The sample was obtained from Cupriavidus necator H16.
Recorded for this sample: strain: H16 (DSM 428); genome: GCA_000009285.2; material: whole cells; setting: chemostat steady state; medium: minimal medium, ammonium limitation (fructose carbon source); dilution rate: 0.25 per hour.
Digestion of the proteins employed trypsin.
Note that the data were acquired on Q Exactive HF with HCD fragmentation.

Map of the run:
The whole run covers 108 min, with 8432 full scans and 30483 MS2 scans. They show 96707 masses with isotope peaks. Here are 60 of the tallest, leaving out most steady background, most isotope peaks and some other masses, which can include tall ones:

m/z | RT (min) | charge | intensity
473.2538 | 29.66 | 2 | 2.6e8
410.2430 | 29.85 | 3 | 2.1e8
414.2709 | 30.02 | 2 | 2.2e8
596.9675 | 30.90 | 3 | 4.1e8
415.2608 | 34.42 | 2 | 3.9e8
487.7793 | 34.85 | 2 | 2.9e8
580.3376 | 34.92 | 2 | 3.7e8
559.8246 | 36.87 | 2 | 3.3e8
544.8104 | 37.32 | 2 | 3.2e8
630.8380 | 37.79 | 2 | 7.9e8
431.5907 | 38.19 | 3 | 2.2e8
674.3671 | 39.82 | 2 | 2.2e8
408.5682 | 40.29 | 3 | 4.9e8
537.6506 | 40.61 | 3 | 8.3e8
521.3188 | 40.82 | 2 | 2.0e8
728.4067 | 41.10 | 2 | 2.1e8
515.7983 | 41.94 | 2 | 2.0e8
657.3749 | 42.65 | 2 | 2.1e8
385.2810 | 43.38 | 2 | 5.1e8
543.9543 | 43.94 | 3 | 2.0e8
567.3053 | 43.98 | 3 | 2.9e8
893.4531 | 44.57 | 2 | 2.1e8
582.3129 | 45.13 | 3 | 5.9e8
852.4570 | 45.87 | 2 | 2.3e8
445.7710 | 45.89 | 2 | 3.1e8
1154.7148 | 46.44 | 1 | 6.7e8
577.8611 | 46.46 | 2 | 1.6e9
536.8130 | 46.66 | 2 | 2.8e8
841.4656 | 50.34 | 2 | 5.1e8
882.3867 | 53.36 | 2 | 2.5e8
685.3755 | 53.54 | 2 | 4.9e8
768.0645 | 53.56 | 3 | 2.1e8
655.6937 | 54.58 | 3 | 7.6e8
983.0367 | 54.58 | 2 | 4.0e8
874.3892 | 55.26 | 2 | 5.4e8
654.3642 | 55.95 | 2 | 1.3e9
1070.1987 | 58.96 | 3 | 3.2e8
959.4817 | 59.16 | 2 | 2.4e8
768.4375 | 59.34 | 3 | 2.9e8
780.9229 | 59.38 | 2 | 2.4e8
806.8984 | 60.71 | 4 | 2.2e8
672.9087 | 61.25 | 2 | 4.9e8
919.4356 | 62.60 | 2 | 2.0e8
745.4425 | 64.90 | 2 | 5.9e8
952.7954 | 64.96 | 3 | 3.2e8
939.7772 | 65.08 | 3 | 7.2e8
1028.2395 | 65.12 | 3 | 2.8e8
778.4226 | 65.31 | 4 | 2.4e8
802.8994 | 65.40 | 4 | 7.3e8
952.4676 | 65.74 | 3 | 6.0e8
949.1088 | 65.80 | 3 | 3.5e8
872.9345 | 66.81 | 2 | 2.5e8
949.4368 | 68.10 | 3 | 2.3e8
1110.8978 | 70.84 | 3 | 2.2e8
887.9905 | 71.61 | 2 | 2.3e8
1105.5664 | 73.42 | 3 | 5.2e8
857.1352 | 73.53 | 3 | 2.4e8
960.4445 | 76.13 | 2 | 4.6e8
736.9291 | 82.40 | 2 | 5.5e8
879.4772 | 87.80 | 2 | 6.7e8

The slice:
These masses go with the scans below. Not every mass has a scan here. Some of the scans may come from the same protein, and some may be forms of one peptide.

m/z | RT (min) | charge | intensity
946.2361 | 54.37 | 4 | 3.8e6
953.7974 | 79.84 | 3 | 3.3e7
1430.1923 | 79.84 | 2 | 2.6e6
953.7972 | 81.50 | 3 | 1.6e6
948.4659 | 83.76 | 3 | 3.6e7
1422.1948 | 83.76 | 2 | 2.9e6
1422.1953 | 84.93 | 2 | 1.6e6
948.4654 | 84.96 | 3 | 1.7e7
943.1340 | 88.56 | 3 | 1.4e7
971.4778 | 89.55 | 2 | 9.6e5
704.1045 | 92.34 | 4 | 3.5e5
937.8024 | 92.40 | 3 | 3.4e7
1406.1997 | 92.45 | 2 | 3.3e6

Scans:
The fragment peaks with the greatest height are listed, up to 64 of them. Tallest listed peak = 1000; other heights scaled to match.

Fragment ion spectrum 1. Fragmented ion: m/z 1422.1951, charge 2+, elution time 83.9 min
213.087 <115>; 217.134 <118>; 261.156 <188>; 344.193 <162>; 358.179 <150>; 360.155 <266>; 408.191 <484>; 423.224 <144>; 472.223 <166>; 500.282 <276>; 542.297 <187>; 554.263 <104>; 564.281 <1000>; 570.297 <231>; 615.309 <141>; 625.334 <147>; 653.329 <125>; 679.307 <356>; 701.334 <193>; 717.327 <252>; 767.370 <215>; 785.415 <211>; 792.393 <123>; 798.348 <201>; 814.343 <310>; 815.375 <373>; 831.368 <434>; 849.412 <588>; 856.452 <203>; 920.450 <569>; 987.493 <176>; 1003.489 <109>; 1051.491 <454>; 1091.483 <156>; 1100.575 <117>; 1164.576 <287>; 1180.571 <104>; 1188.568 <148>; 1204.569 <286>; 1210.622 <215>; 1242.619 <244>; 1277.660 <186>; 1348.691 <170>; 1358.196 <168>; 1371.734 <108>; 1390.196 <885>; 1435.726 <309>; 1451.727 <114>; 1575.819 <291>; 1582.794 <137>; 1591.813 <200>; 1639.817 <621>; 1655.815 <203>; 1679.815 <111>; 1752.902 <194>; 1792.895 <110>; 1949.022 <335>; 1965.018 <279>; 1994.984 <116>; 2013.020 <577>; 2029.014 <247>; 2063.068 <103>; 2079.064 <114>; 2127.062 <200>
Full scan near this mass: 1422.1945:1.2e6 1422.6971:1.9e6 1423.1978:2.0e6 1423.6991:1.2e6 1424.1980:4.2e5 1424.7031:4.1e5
Peak identities:
m/z 261.16: y2 +NK
m/z 408.19: y3 +M(+15.99)
m/z 564.28: y5 +GV
m/z 679.31: y6 +D
m/z 792.39: y7 +L
m/z 849.41: y8 +G
m/z 920.45: y9 +A
m/z 1051.49: y10 +M
m/z 1164.58: y11 +L
m/z 1277.66: y12 +L
m/z 1348.69: y13 +A
m/z 1435.73: y14 +S
m/z 1582.79: y15 +F
m/z 1639.82: y16 +G
m/z 1752.90: y17 +L
m/z 2013.02: y19 +PY
m/z 2127.06: y20 +N
m/z 1242.62: y23++ +PLM(+15.99)
m/z 360.16: b3 +FPD
m/z 570.30: b5 +PL
m/z 717.33: b6 +M(+15.99)
m/z 831.37: b7 +N
m/z 1091.48: b9 +PY
m/z 1204.57: b10 +L
m/z 1679.82: b15
m/z 1792.90: b16 +L
m/z 1994.98: b18 +MA
m/z 344.19: y3-CH4SO
m/z 500.28: y5-CH4SO
m/z 615.31: y6-CH4SO
m/z 785.42: y8-CH4SO
m/z 856.45: y9-CH4SO
m/z 987.49: y10-CH4SO
m/z 1100.58: y11-CH4SO
m/z 1371.73: y14-CH4SO
m/z 1575.82: y16-CH4SO
m/z 1949.02: y19-CH4SO
m/z 2063.07: y20-CH4SO
m/z 1210.62: y23-CH4SO++
m/z 653.33: b6-CH4SO
m/z 767.37: b7-CH4SO
m/z 814.34: b7-NH3
m/z 217.13: a2
m/z 542.30: a5
m/z 1390.20: parent-CH4SO++
m/z 213.09: int PD
m/z 358.18: int PLM(+15.99)
m/z 423.22: int PDPL
m/z 472.22: int PLM(+15.99)N
Top hit: FPDPLM(+15.99)NPYLGFSALLMAGLDGVM(+15.99)NK
Match confidence: confident
Other candidates: none

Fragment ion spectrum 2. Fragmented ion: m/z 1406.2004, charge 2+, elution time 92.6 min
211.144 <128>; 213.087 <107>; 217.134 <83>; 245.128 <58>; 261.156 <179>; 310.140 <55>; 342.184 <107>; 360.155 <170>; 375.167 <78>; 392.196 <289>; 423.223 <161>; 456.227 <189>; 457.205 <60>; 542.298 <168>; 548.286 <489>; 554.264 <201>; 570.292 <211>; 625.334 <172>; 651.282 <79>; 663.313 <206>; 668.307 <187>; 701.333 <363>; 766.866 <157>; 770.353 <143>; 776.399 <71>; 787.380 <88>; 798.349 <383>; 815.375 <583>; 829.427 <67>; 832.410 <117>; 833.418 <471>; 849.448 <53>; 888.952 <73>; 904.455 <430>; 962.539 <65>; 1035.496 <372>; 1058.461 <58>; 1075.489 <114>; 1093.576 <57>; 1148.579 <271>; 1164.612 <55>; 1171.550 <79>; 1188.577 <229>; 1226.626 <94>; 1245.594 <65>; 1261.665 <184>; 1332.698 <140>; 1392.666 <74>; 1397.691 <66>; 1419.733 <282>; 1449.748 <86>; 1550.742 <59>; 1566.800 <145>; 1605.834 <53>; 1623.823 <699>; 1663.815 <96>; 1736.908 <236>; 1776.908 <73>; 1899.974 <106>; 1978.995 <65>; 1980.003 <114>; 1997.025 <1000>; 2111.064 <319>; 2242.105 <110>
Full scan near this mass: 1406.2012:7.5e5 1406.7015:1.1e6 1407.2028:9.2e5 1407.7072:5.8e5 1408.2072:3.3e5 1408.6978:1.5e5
Against scan 1, this peptide measures about 31.99 Da lighter. Recurring here: scan 1's b3, b5 and y2. Shifted by that mass, divided by the ion's charge: scan 1's y23++ to 1226.63.
Peak identities:
m/z 261.16: y2 +NK
m/z 392.20: y3 +M
m/z 548.29: y5 +GV
m/z 663.31: y6 +D
m/z 776.40: y7 +L
m/z 833.42: y8 +G
m/z 904.46: y9 +A
m/z 1035.50: y10 +M
m/z 1148.58: y11 +L
m/z 1261.67: y12 +L
m/z 1332.70: y13 +A
m/z 1419.73: y14 +S
m/z 1566.80: y15 +F
m/z 1623.82: y16 +G
m/z 1736.91: y17 +L
m/z 1899.97: y18 +Y
m/z 1997.03: y19 +P
m/z 2111.06: y20 +N
m/z 2242.11: y21 +M
m/z 1226.63: y23++ +PL
m/z 245.13: b2 +FP
m/z 360.16: b3 +D
m/z 457.21: b4 +P
m/z 570.29: b5 +L
m/z 701.33: b6 +M
m/z 815.38: b7 +N
m/z 1075.49: b9 +PY
m/z 1188.58: b10 +L
m/z 1245.59: b11 +G
m/z 1392.67: b12 +F
m/z 1550.74: b14 +SA
m/z 1663.82: b15 +L
m/z 1776.91: b16 +L
m/z 1979.00: b18 +MA
m/z 375.17: y3-NH3
m/z 1980.00: y19-NH3
m/z 798.35: b7-NH3
m/z 1058.46: b9-NH3
m/z 1171.55: b10-NH3
m/z 217.13: a2
m/z 542.30: a5
m/z 787.38: a7
m/z 1397.69: parent-NH3++
m/z 211.14: int PL
m/z 213.09: int PD
m/z 310.14: int PDP
m/z 342.18: int PLM
m/z 423.22: int PDPL
m/z 456.23: int PLMN
m/z 554.26: int PDPLM
m/z 668.31: int PDPLMN
Top hit: FPDPLMNPYLGFSALLMAGLDGVMNK
Match confidence: probable
Other candidates: none

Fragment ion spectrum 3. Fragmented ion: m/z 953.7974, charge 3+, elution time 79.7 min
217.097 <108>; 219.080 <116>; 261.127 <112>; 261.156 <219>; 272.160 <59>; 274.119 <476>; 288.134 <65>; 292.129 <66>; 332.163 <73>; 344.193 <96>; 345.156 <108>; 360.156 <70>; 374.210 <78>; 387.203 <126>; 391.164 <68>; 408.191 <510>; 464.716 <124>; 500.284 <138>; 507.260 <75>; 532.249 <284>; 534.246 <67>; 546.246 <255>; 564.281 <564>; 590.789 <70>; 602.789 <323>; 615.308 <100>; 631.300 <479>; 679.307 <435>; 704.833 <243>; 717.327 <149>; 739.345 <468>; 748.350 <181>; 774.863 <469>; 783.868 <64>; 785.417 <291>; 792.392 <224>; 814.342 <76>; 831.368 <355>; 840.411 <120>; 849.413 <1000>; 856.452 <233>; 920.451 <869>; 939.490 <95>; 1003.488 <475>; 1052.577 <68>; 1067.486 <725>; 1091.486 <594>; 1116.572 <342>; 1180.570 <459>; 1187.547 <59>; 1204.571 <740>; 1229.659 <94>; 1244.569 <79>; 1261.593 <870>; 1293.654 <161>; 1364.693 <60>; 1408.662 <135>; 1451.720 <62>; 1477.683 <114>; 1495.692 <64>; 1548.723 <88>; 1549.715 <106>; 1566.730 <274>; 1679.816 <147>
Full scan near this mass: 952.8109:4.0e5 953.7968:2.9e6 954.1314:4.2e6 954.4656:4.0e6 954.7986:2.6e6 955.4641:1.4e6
Peak identities:
m/z 261.16: y2 +NK
m/z 1067.49: y10
m/z 534.25: y10++
m/z 1180.57: y11 +L
m/z 590.79: y11++
m/z 1293.65: y12 +L
m/z 1364.69: y13 +A
m/z 1451.72: y14 +S
m/z 360.16: b3 +PFD
m/z 717.33: b6 +PLM(+15.99)
m/z 831.37: b7 +N
m/z 1091.49: b9 +PY
m/z 1204.57: b10 +L
m/z 1261.59: b11 +G
m/z 1408.66: b12 +F
m/z 1495.69: b13 +S
m/z 1566.73: b14 +A
m/z 1679.82: b15 +L
m/z 814.34: b7-NH3
m/z 1187.55: b10-NH3
m/z 1244.57: b11-NH3
m/z 1477.68: b13-H2O
m/z 1548.72: b14-H2O
m/z 1549.72: b14-NH3
m/z 332.16: a3
m/z 272.16: int SAL
m/z 274.12: int GFS-H2O
m/z 292.13: int GFS
m/z 374.21: int PYL
Top hit: PFDPLM(+15.99)NPYLGFSALLMAGLDGVM(+31.99)NK
Match confidence: possible
Other candidates: none

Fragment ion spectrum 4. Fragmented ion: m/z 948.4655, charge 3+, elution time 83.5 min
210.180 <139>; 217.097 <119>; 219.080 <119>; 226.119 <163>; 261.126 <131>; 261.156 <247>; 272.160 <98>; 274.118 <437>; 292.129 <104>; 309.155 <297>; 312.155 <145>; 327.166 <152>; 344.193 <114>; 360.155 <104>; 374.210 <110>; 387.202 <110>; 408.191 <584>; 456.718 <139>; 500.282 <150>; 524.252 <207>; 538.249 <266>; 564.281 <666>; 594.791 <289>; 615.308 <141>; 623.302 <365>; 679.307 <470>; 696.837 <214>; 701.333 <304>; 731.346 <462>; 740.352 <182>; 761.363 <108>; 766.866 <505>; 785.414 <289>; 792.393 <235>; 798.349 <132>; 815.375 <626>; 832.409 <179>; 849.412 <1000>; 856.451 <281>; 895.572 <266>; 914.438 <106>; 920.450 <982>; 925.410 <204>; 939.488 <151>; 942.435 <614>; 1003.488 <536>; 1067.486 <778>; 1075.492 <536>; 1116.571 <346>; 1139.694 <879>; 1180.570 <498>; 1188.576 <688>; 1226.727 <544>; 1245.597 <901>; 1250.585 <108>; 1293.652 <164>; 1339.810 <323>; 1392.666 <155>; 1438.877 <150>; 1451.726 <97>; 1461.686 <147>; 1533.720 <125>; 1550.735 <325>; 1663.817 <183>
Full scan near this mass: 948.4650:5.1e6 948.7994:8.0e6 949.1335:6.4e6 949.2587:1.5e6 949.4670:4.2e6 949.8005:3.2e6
Peak identities:
m/z 261.16: y2 +NK
m/z 408.19: y3 +M(+15.99)
m/z 564.28: y5 +GV
m/z 679.31: y6 +D
m/z 792.39: y7 +L
m/z 849.41: y8 +G
m/z 920.45: y9 +A
m/z 1067.49: y10 +M(+15.99)
m/z 1180.57: y11 +L
m/z 1293.65: y12 +L
m/z 1451.73: y14 +SA
m/z 360.16: b3 +PFD
m/z 701.33: b6 +PLM
m/z 815.38: b7 +N
m/z 1075.49: b9 +PY
m/z 1188.58: b10 +L
m/z 1245.60: b11 +G
m/z 1392.67: b12 +F
m/z 1550.74: b14 +SA
m/z 1663.82: b15 +L
m/z 344.19: y3-CH4SO
m/z 500.28: y5-CH4SO
m/z 615.31: y6-CH4SO
m/z 785.41: y8-CH4SO
m/z 856.45: y9-CH4SO
m/z 1003.49: y10-CH4SO
m/z 1116.57: y11-CH4SO
m/z 798.35: b7-NH3
m/z 1461.69: b13-H2O
m/z 1533.72: b14-NH3
m/z 219.08: int M(+15.99)A
m/z 261.13: int LM(+15.99)
m/z 272.16: int SAL
m/z 274.12: int GFS-H2O
m/z 292.13: int GFS
m/z 374.21: int PYL
Top hit: PFDPLMNPYLGFSALLM(+15.99)AGLDGVM(+15.99)NK
Match confidence: possible
Other candidates: FPDPLMNPYLGFSALLM(+15.99)AGLDGVM(+15.99)NK - unlikely

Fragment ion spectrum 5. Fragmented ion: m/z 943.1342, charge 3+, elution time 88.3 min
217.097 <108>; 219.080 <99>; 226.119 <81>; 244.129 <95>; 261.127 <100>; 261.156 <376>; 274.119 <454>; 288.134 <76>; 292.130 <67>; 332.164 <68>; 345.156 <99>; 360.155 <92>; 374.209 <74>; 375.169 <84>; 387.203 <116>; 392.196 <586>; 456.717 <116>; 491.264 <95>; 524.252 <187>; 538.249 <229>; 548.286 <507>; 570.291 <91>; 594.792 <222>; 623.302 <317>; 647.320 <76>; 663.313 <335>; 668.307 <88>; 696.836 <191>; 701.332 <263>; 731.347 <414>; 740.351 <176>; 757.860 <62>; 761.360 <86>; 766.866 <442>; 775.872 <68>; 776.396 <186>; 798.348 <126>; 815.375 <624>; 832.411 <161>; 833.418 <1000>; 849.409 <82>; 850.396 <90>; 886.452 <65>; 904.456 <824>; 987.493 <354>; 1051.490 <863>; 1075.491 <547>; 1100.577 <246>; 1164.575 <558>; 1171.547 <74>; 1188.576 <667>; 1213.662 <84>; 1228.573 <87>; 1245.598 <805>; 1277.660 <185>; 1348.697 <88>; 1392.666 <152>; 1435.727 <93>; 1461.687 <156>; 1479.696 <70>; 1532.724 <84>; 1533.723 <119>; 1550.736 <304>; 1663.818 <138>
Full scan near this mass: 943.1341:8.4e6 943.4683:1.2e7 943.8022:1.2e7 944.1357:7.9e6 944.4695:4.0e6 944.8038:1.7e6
Peak identities:
m/z 261.16: y2 +NK
m/z 392.20: y3 +M
m/z 491.26: y4 +V
m/z 548.29: y5 +G
m/z 663.31: y6 +D
m/z 332.16: y6++
m/z 776.40: y7 +L
m/z 833.42: y8 +G
m/z 904.46: y9 +A
m/z 1051.49: y10 +M(+15.99)
m/z 1164.58: y11 +L
m/z 1277.66: y12 +L
m/z 1348.70: y13 +A
m/z 1435.73: y14 +S
m/z 360.16: b3 +PFD
m/z 570.29: b5 +PL
m/z 701.33: b6 +M
m/z 815.38: b7 +N
m/z 1075.49: b9 +PY
m/z 1188.58: b10 +L
m/z 1245.60: b11 +G
m/z 1392.67: b12 +F
m/z 1479.70: b13 +S
m/z 1550.74: b14 +A
m/z 1663.82: b15 +L
m/z 244.13: y2-NH3
m/z 375.17: y3-NH3
m/z 886.45: y9-H2O
m/z 987.49: y10-CH4SO
m/z 1100.58: y11-CH4SO
m/z 1213.66: y12-CH4SO
m/z 798.35: b7-NH3
m/z 1171.55: b10-NH3
m/z 1228.57: b11-NH3
m/z 1461.69: b13-H2O
m/z 1532.72: b14-H2O
m/z 219.08: int M(+15.99)A
m/z 261.13: int LM(+15.99)
m/z 274.12: int GFS-H2O
m/z 292.13: int GFS
m/z 374.21: int PYL
m/z 1533.72: b14-H2O 13C
Top hit: PFDPLMNPYLGFSALLM(+15.99)AGLDGVMNK
Match confidence: likely
Other candidates: FPDPLMNPYLGFSALLM(+15.99)AGLDGVMNK - unlikely

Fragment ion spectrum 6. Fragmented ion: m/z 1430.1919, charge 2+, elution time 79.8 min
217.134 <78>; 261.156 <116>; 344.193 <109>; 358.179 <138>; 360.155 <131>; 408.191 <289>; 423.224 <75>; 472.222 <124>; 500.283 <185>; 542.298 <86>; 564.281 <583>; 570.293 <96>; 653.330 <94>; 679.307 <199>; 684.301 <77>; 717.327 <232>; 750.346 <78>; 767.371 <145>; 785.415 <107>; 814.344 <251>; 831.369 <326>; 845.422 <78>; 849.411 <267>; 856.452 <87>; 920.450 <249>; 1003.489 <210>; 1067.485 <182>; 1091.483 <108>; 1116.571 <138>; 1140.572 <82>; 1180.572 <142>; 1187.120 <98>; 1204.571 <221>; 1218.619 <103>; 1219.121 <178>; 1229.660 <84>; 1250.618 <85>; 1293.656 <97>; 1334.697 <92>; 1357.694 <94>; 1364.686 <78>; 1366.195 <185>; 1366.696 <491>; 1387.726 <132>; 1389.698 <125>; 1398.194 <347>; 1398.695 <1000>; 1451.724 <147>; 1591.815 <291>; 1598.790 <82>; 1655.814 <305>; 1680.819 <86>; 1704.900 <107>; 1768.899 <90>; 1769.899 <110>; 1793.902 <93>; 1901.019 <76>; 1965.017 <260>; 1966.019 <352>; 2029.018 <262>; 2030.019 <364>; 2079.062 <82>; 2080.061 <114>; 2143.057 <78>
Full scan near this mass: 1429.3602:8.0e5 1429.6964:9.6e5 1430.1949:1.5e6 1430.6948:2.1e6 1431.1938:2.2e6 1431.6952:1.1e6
Relative to scan 1, the neutral mass is about 15.99 Da heavier. Recurring here: scan 1's b3, b5, b6, b7, b9, b10 and y2. Shifted by that mass: that scan's y10 to 1067.49, y11 to 1180.57, y12 to 1293.66, y13 to 1364.69, y14 to 1451.72.
Peak identities:
m/z 261.16: y2 +NK
m/z 1067.49: y10
m/z 1180.57: y11 +L
m/z 1293.66: y12 +L
m/z 1364.69: y13 +A
m/z 1451.72: y14 +S
m/z 1598.79: y15 +F
m/z 1655.81: y16 +G
m/z 1768.90: y17 +L
m/z 2029.02: y19 +PY
m/z 2143.06: y20 +N
m/z 1250.62: y23++ +PLM(+15.99)
m/z 360.16: b3 +FPD
m/z 570.29: b5 +PL
m/z 717.33: b6 +M(+15.99)
m/z 831.37: b7 +N
m/z 1091.48: b9 +PY
m/z 1204.57: b10 +L
m/z 1218.62: y23-CH4SO++
m/z 653.33: b6-CH4SO
m/z 767.37: b7-CH4SO
m/z 814.34: b7-NH3
m/z 1140.57: b10-CH4SO
m/z 217.13: a2
m/z 542.30: a5
m/z 1398.19: parent-CH4SO++
m/z 358.18: int PLM(+15.99)
m/z 423.22: int PDPL
m/z 472.22: int PLM(+15.99)N
m/z 684.30: int PDPLM(+15.99)N
m/z 1219.12: y23-CH4SO++ 13C
m/z 1398.70: parent-CH4SO++ 13C
m/z 1769.90: y17 13C
m/z 2030.02: y19 13C
Top hit: FPDPLM(+15.99)NPYLGFSALLMAGLDGVM(+31.99)NK
Match confidence: possible
Other candidates: FPDPLM(+15.99)NPYLGFSALLM(+31.99)AGLDGVMNK - unlikely

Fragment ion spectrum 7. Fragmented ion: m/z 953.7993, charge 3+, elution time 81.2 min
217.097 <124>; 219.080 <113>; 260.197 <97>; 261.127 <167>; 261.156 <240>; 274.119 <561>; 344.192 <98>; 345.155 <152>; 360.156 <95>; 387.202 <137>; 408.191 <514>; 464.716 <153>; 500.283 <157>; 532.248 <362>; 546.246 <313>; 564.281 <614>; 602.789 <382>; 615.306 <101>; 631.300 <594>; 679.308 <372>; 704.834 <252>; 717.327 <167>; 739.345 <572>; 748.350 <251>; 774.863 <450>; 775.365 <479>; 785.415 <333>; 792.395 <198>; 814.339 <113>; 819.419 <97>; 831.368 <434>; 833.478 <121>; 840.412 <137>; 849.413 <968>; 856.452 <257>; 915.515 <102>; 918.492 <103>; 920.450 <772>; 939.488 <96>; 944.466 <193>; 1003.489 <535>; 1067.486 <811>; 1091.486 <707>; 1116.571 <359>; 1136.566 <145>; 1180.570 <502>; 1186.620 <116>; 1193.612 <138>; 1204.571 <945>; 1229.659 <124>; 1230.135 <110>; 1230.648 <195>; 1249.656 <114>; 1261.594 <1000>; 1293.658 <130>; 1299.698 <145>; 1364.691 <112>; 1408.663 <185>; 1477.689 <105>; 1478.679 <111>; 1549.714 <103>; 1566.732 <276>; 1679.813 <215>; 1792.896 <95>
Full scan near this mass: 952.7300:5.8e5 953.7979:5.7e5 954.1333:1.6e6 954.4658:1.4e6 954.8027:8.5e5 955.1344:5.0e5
Peak identities:
m/z 261.16: y2 +NK
m/z 1067.49: y10
m/z 1180.57: y11 +L
m/z 1293.66: y12 +L
m/z 1364.69: y13 +A
m/z 360.16: b3 +PFD
m/z 717.33: b6 +PLM(+15.99)
m/z 831.37: b7 +N
m/z 1091.49: b9 +PY
m/z 1204.57: b10 +L
m/z 1261.59: b11 +G
m/z 1408.66: b12 +F
m/z 1566.73: b14 +SA
m/z 1679.81: b15 +L
m/z 1792.90: b16 +L
m/z 814.34: b7-NH3
m/z 1477.69: b13-H2O
m/z 1478.68: b13-NH3
m/z 1549.71: b14-NH3
Top hit: PFDPLM(+15.99)NPYLGFSALLM(+31.99)AGLDGVMNK
Match confidence: unlikely
Other candidates: none

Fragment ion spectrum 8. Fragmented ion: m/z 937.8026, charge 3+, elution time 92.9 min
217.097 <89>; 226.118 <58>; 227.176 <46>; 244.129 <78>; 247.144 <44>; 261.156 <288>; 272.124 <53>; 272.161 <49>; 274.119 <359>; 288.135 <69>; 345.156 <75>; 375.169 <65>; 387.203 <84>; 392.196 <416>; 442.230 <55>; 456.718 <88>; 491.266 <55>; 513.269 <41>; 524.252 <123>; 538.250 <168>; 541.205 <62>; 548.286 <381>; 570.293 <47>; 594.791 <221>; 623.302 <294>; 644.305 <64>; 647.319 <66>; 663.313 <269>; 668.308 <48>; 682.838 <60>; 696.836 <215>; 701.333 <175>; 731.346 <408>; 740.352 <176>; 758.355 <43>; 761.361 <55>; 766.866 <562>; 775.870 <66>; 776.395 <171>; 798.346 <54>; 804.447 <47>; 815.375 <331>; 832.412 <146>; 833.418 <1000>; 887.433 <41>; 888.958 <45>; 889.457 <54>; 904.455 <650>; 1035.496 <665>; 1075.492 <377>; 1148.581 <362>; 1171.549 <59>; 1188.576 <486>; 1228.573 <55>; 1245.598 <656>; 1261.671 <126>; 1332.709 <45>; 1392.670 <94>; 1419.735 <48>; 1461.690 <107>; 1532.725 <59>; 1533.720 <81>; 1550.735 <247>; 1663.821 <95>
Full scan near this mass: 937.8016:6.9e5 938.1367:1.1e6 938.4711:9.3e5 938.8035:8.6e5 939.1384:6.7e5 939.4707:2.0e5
Peak identities:
m/z 261.16: y2 +NK
m/z 392.20: y3 +M
m/z 491.27: y4 +V
m/z 548.29: y5 +G
m/z 663.31: y6 +D
m/z 776.40: y7 +L
m/z 833.42: y8 +G
m/z 904.46: y9 +A
m/z 1035.50: y10 +M
m/z 1148.58: y11 +L
m/z 1261.67: y12 +L
m/z 1332.71: y13 +A
m/z 1419.74: y14 +S
m/z 570.29: b5
m/z 701.33: b6 +M
m/z 815.38: b7 +N
m/z 1075.49: b9 +PY
m/z 1188.58: b10 +L
m/z 1245.60: b11 +G
m/z 1392.67: b12 +F
m/z 1550.74: b14 +SA
m/z 1663.82: b15 +L
m/z 244.13: y2-NH3
m/z 375.17: y3-NH3
m/z 887.43: y9-NH3
m/z 798.35: b7-NH3
m/z 1171.55: b10-NH3
m/z 1228.57: b11-NH3
m/z 1461.69: b13-H2O
m/z 1532.73: b14-H2O
m/z 1533.72: b14-NH3
m/z 227.18: int LL
m/z 272.12: int DGV
m/z 272.16: int SAL
Top hit: PFDPLMNPYLGFSALLMAGLDGVMNK
Match confidence: likely
Other candidates: FPDPLMNPYLGFSALLMAGLDGVMNK - unlikely

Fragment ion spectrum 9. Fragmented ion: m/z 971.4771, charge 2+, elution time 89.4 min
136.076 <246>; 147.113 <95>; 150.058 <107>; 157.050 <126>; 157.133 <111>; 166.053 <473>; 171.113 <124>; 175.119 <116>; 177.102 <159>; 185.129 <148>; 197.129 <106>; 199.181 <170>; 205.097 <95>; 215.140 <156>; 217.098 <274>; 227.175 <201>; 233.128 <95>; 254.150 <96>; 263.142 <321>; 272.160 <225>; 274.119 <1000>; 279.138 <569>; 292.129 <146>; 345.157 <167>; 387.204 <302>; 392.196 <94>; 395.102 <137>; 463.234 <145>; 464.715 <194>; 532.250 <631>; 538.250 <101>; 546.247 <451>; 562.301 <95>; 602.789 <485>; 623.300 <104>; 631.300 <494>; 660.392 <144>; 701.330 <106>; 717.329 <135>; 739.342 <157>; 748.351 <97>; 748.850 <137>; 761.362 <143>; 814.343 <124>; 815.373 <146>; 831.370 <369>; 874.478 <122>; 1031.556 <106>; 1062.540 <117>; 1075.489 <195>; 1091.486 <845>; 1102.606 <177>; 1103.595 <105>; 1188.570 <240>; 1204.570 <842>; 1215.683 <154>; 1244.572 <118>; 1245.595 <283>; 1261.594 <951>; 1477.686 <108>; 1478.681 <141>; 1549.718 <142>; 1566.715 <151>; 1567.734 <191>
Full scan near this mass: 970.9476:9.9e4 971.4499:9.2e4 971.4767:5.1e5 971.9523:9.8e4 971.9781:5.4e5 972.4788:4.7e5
Against scan 1, this peptide measures about 901.44 Da lighter. Recurring here: scan 1's b6, b7, b9 and b10. Shifted by that mass: scan 1's y10 to 150.06 (y1 here), y11 to 263.14 (y2 here).
Peak identities:
m/z 150.06: y1 +M
m/z 263.14: y2 +L
m/z 717.33: b6
m/z 831.37: b7 +N
m/z 1091.49: b9 +PY
m/z 1204.57: b10 +L
m/z 1261.59: b11 +G
m/z 814.34: b7-NH3
m/z 1244.57: b11-NH3
m/z 1477.69: b13-H2O
m/z 254.15: int SAL-H2O
m/z 272.16: int SAL
m/z 274.12: int GFS-H2O
m/z 292.13: int GFS
m/z 136.08: immonium Y
m/z 1478.68: b13-H2O 13C
Top hit: FPDPLM(+15.99)NPYLGFSALLM
Match confidence: probable
Other candidates: none

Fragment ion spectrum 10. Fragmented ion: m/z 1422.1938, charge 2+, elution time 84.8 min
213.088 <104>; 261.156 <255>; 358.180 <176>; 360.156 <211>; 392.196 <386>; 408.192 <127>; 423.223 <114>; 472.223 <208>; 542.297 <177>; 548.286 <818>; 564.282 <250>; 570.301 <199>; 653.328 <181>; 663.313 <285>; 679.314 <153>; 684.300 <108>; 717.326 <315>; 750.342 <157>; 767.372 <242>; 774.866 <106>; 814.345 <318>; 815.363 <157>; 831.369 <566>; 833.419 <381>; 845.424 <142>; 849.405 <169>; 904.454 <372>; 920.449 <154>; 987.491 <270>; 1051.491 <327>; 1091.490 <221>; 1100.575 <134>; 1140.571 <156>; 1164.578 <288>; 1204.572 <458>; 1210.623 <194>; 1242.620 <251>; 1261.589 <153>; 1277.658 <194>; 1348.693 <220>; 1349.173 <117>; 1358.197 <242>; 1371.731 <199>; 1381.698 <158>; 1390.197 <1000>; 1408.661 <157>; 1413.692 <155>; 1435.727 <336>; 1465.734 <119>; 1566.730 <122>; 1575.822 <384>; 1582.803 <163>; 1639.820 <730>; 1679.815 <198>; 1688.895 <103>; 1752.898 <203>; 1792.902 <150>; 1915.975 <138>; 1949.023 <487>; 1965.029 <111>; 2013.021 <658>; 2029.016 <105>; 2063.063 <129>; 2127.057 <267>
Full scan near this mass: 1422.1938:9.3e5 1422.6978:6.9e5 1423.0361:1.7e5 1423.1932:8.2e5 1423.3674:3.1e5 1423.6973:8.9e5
The same precursor as scan 1. A modification may sit on another residue here, which would move the fragments between the two sites. Shared peaks include scan 1's y13, y14, y15, y16, y17, y19, y20 and y23++.
Peak identities:
m/z 261.16: y2 +NK
m/z 392.20: y3 +M
m/z 548.29: y5 +GV
m/z 663.31: y6 +D
m/z 833.42: y8 +GL
m/z 904.45: y9 +A
m/z 1051.49: y10 +M(+15.99)
m/z 1164.58: y11 +L
m/z 1277.66: y12 +L
m/z 1348.69: y13 +A
m/z 1435.73: y14 +S
m/z 1582.80: y15 +F
m/z 1639.82: y16 +G
m/z 1752.90: y17 +L
m/z 1915.98: y18 +Y
m/z 2013.02: y19 +P
m/z 2127.06: y20 +N
m/z 1242.62: y23++ +PLM(+15.99)
m/z 360.16: b3 +FPD
m/z 717.33: b6 +PLM(+15.99)
m/z 831.37: b7 +N
m/z 1091.49: b9 +PY
m/z 1204.57: b10 +L
m/z 1261.59: b11 +G
m/z 1408.66: b12 +F
m/z 1566.73: b14 +SA
m/z 1679.82: b15 +L
m/z 1792.90: b16 +L
m/z 987.49: y10-CH4SO
m/z 1100.58: y11-CH4SO
m/z 1371.73: y14-CH4SO
m/z 1575.82: y16-CH4SO
m/z 1688.90: y17-CH4SO
m/z 1949.02: y19-CH4SO
m/z 2063.06: y20-CH4SO
m/z 1210.62: y23-CH4SO++
m/z 653.33: b6-CH4SO
m/z 767.37: b7-CH4SO
m/z 814.35: b7-NH3
m/z 1140.57: b10-CH4SO
m/z 1390.20: parent-CH4SO++
m/z 1413.69: parent-NH3++
m/z 213.09: int PD
m/z 358.18: int PLM(+15.99)
m/z 423.22: int PDPL
m/z 472.22: int PLM(+15.99)N
m/z 684.30: int PDPLM(+15.99)N
Top hit: FPDPLM(+15.99)NPYLGFSALLM(+15.99)AGLDGVMNK
Match confidence: probable
Other candidates: PFDPLM(+15.99)NPYLGFSALLM(+15.99)AGLDGVMNK - unlikely

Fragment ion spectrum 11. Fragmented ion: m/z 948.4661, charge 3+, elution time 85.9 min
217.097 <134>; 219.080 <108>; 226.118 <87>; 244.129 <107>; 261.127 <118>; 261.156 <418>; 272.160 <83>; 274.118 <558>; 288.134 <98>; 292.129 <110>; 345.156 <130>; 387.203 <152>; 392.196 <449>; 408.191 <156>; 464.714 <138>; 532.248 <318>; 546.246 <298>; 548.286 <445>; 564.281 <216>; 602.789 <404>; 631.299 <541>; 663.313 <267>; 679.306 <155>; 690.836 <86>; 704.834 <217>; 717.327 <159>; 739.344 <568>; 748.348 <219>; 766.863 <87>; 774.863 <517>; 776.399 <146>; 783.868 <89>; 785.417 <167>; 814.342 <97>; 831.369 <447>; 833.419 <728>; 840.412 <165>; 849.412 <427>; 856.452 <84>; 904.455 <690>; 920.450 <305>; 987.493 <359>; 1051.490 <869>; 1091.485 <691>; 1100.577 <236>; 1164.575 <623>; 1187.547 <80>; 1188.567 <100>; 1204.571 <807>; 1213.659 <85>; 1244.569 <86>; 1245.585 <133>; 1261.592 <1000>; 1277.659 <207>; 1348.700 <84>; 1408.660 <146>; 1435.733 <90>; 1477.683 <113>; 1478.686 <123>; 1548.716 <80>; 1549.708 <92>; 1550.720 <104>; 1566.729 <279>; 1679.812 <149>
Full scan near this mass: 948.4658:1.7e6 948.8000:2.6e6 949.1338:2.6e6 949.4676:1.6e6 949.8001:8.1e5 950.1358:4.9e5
Peak identities:
m/z 261.16: y2 +NK
m/z 392.20: y3 +M
m/z 548.29: y5 +GV
m/z 663.31: y6 +D
m/z 776.40: y7 +L
m/z 833.42: y8 +G
m/z 904.46: y9 +A
m/z 1051.49: y10 +M(+15.99)
m/z 1164.58: y11 +L
m/z 1277.66: y12 +L
m/z 1348.70: y13 +A
m/z 1435.73: y14 +S
m/z 717.33: b6
m/z 831.37: b7 +N
m/z 1091.49: b9 +PY
m/z 1204.57: b10 +L
m/z 1261.59: b11 +G
m/z 1408.66: b12 +F
m/z 1566.73: b14 +SA
m/z 1679.81: b15 +L
m/z 244.13: y2-NH3
m/z 987.49: y10-CH4SO
m/z 1100.58: y11-CH4SO
m/z 1213.66: y12-CH4SO
m/z 814.34: b7-NH3
m/z 1187.55: b10-NH3
m/z 1244.57: b11-NH3
m/z 1477.68: b13-H2O
m/z 1548.72: b14-H2O
m/z 1549.71: b14-NH3
m/z 219.08: int M(+15.99)A
m/z 261.13: int LM(+15.99)
m/z 272.16: int SAL
m/z 274.12: int GFS-H2O
m/z 292.13: int GFS
m/z 345.16: int VMN
m/z 1478.69: b13-H2O 13C
m/z 1550.72: b14-NH3 13C
Top hit: PFDPLM(+15.99)NPYLGFSALLM(+15.99)AGLDGVMNK
Match confidence: likely
Other candidates: FPDPLM(+15.99)NPYLGFSALLM(+15.99)AGLDGVMNK - unlikely

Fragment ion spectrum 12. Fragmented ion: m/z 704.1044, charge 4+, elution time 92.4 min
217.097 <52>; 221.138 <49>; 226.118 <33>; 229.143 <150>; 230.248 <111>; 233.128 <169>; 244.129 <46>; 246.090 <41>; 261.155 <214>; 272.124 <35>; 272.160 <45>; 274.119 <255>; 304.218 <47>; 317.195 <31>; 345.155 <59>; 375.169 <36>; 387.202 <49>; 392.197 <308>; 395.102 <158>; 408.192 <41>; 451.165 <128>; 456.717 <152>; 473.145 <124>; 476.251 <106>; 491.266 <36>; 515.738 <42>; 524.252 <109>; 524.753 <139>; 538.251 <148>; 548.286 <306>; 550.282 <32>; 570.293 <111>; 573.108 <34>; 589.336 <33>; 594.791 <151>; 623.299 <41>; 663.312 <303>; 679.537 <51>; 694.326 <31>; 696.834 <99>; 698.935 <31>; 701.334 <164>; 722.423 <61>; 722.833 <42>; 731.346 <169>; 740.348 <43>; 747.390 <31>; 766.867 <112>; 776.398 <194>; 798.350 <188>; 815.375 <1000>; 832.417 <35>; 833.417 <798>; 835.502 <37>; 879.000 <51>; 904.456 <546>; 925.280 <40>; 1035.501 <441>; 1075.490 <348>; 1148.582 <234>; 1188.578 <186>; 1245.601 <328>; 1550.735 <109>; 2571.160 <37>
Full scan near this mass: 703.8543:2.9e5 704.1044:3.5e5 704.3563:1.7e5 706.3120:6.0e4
Peak identities:
m/z 261.16: y2 +NK
m/z 392.20: y3 +M
m/z 491.27: y4 +V
m/z 548.29: y5 +G
m/z 663.31: y6 +D
m/z 776.40: y7 +L
m/z 833.42: y8 +G
m/z 904.46: y9 +A
m/z 1035.50: y10 +M
m/z 1148.58: y11 +L
m/z 570.29: b5
m/z 701.33: b6 +M
m/z 815.38: b7 +N
m/z 1075.49: b9 +PY
m/z 1188.58: b10 +L
m/z 1245.60: b11 +G
m/z 1550.74: b14 +FSA
m/z 244.13: y2-NH3
m/z 375.17: y3-NH3
m/z 798.35: b7-NH3
m/z 246.09: int MN
m/z 272.12: int DGV
m/z 272.16: int SAL
Top hit: FPDPLMNPYLGFSALLMAGLDGVMNK at M+2
Match confidence: likely
Other candidates: PFDPLMNPYLGFSALLMAGLDGVMNK at M+2 - unlikely

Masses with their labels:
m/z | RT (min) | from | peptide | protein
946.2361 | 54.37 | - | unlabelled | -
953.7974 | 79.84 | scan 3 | PFDPLM(+15.99)NPYLGFSALLMAGLDGVM(+31.99)NK (only a guess) | -
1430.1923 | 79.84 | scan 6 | FPDPLM(+15.99)NPYLGFSALLMAGLDGVM(+31.99)NK (site uncertain) | glnA1
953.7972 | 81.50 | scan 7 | PFDPLM(+15.99)NPYLGFSALLM(+31.99)AGLDGVMNK (only a guess) | -
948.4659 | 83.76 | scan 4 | PFDPLMNPYLGFSALLM(+15.99)AGLDGVM(+15.99)NK (uncertain) | -
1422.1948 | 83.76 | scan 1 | FPDPLM(+15.99)NPYLGFSALLMAGLDGVM(+15.99)NK | glnA1
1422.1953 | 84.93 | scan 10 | FPDPLM(+15.99)NPYLGFSALLM(+15.99)AGLDGVMNK | glnA1
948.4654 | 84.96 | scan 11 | PFDPLM(+15.99)NPYLGFSALLM(+15.99)AGLDGVMNK (uncertain) | -
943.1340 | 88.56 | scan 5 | PFDPLMNPYLGFSALLM(+15.99)AGLDGVMNK (uncertain) | -
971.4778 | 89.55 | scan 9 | FPDPLM(+15.99)NPYLGFSALLM | glnA1
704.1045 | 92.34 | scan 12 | FPDPLMNPYLGFSALLMAGLDGVMNK at M+2 (uncertain) | glnA1, if the peptide is right
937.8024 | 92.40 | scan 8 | PFDPLMNPYLGFSALLMAGLDGVMNK (uncertain) | -
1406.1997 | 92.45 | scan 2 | FPDPLMNPYLGFSALLMAGLDGVMNK | glnA1

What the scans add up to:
- Scans 1, 2, 6, 9 and 10: 2 peptides of Glutamine synthetase (glnA1, Q0K990). These scans cover residues 363-388 of its 471 residues. Scan 12 may belong here too.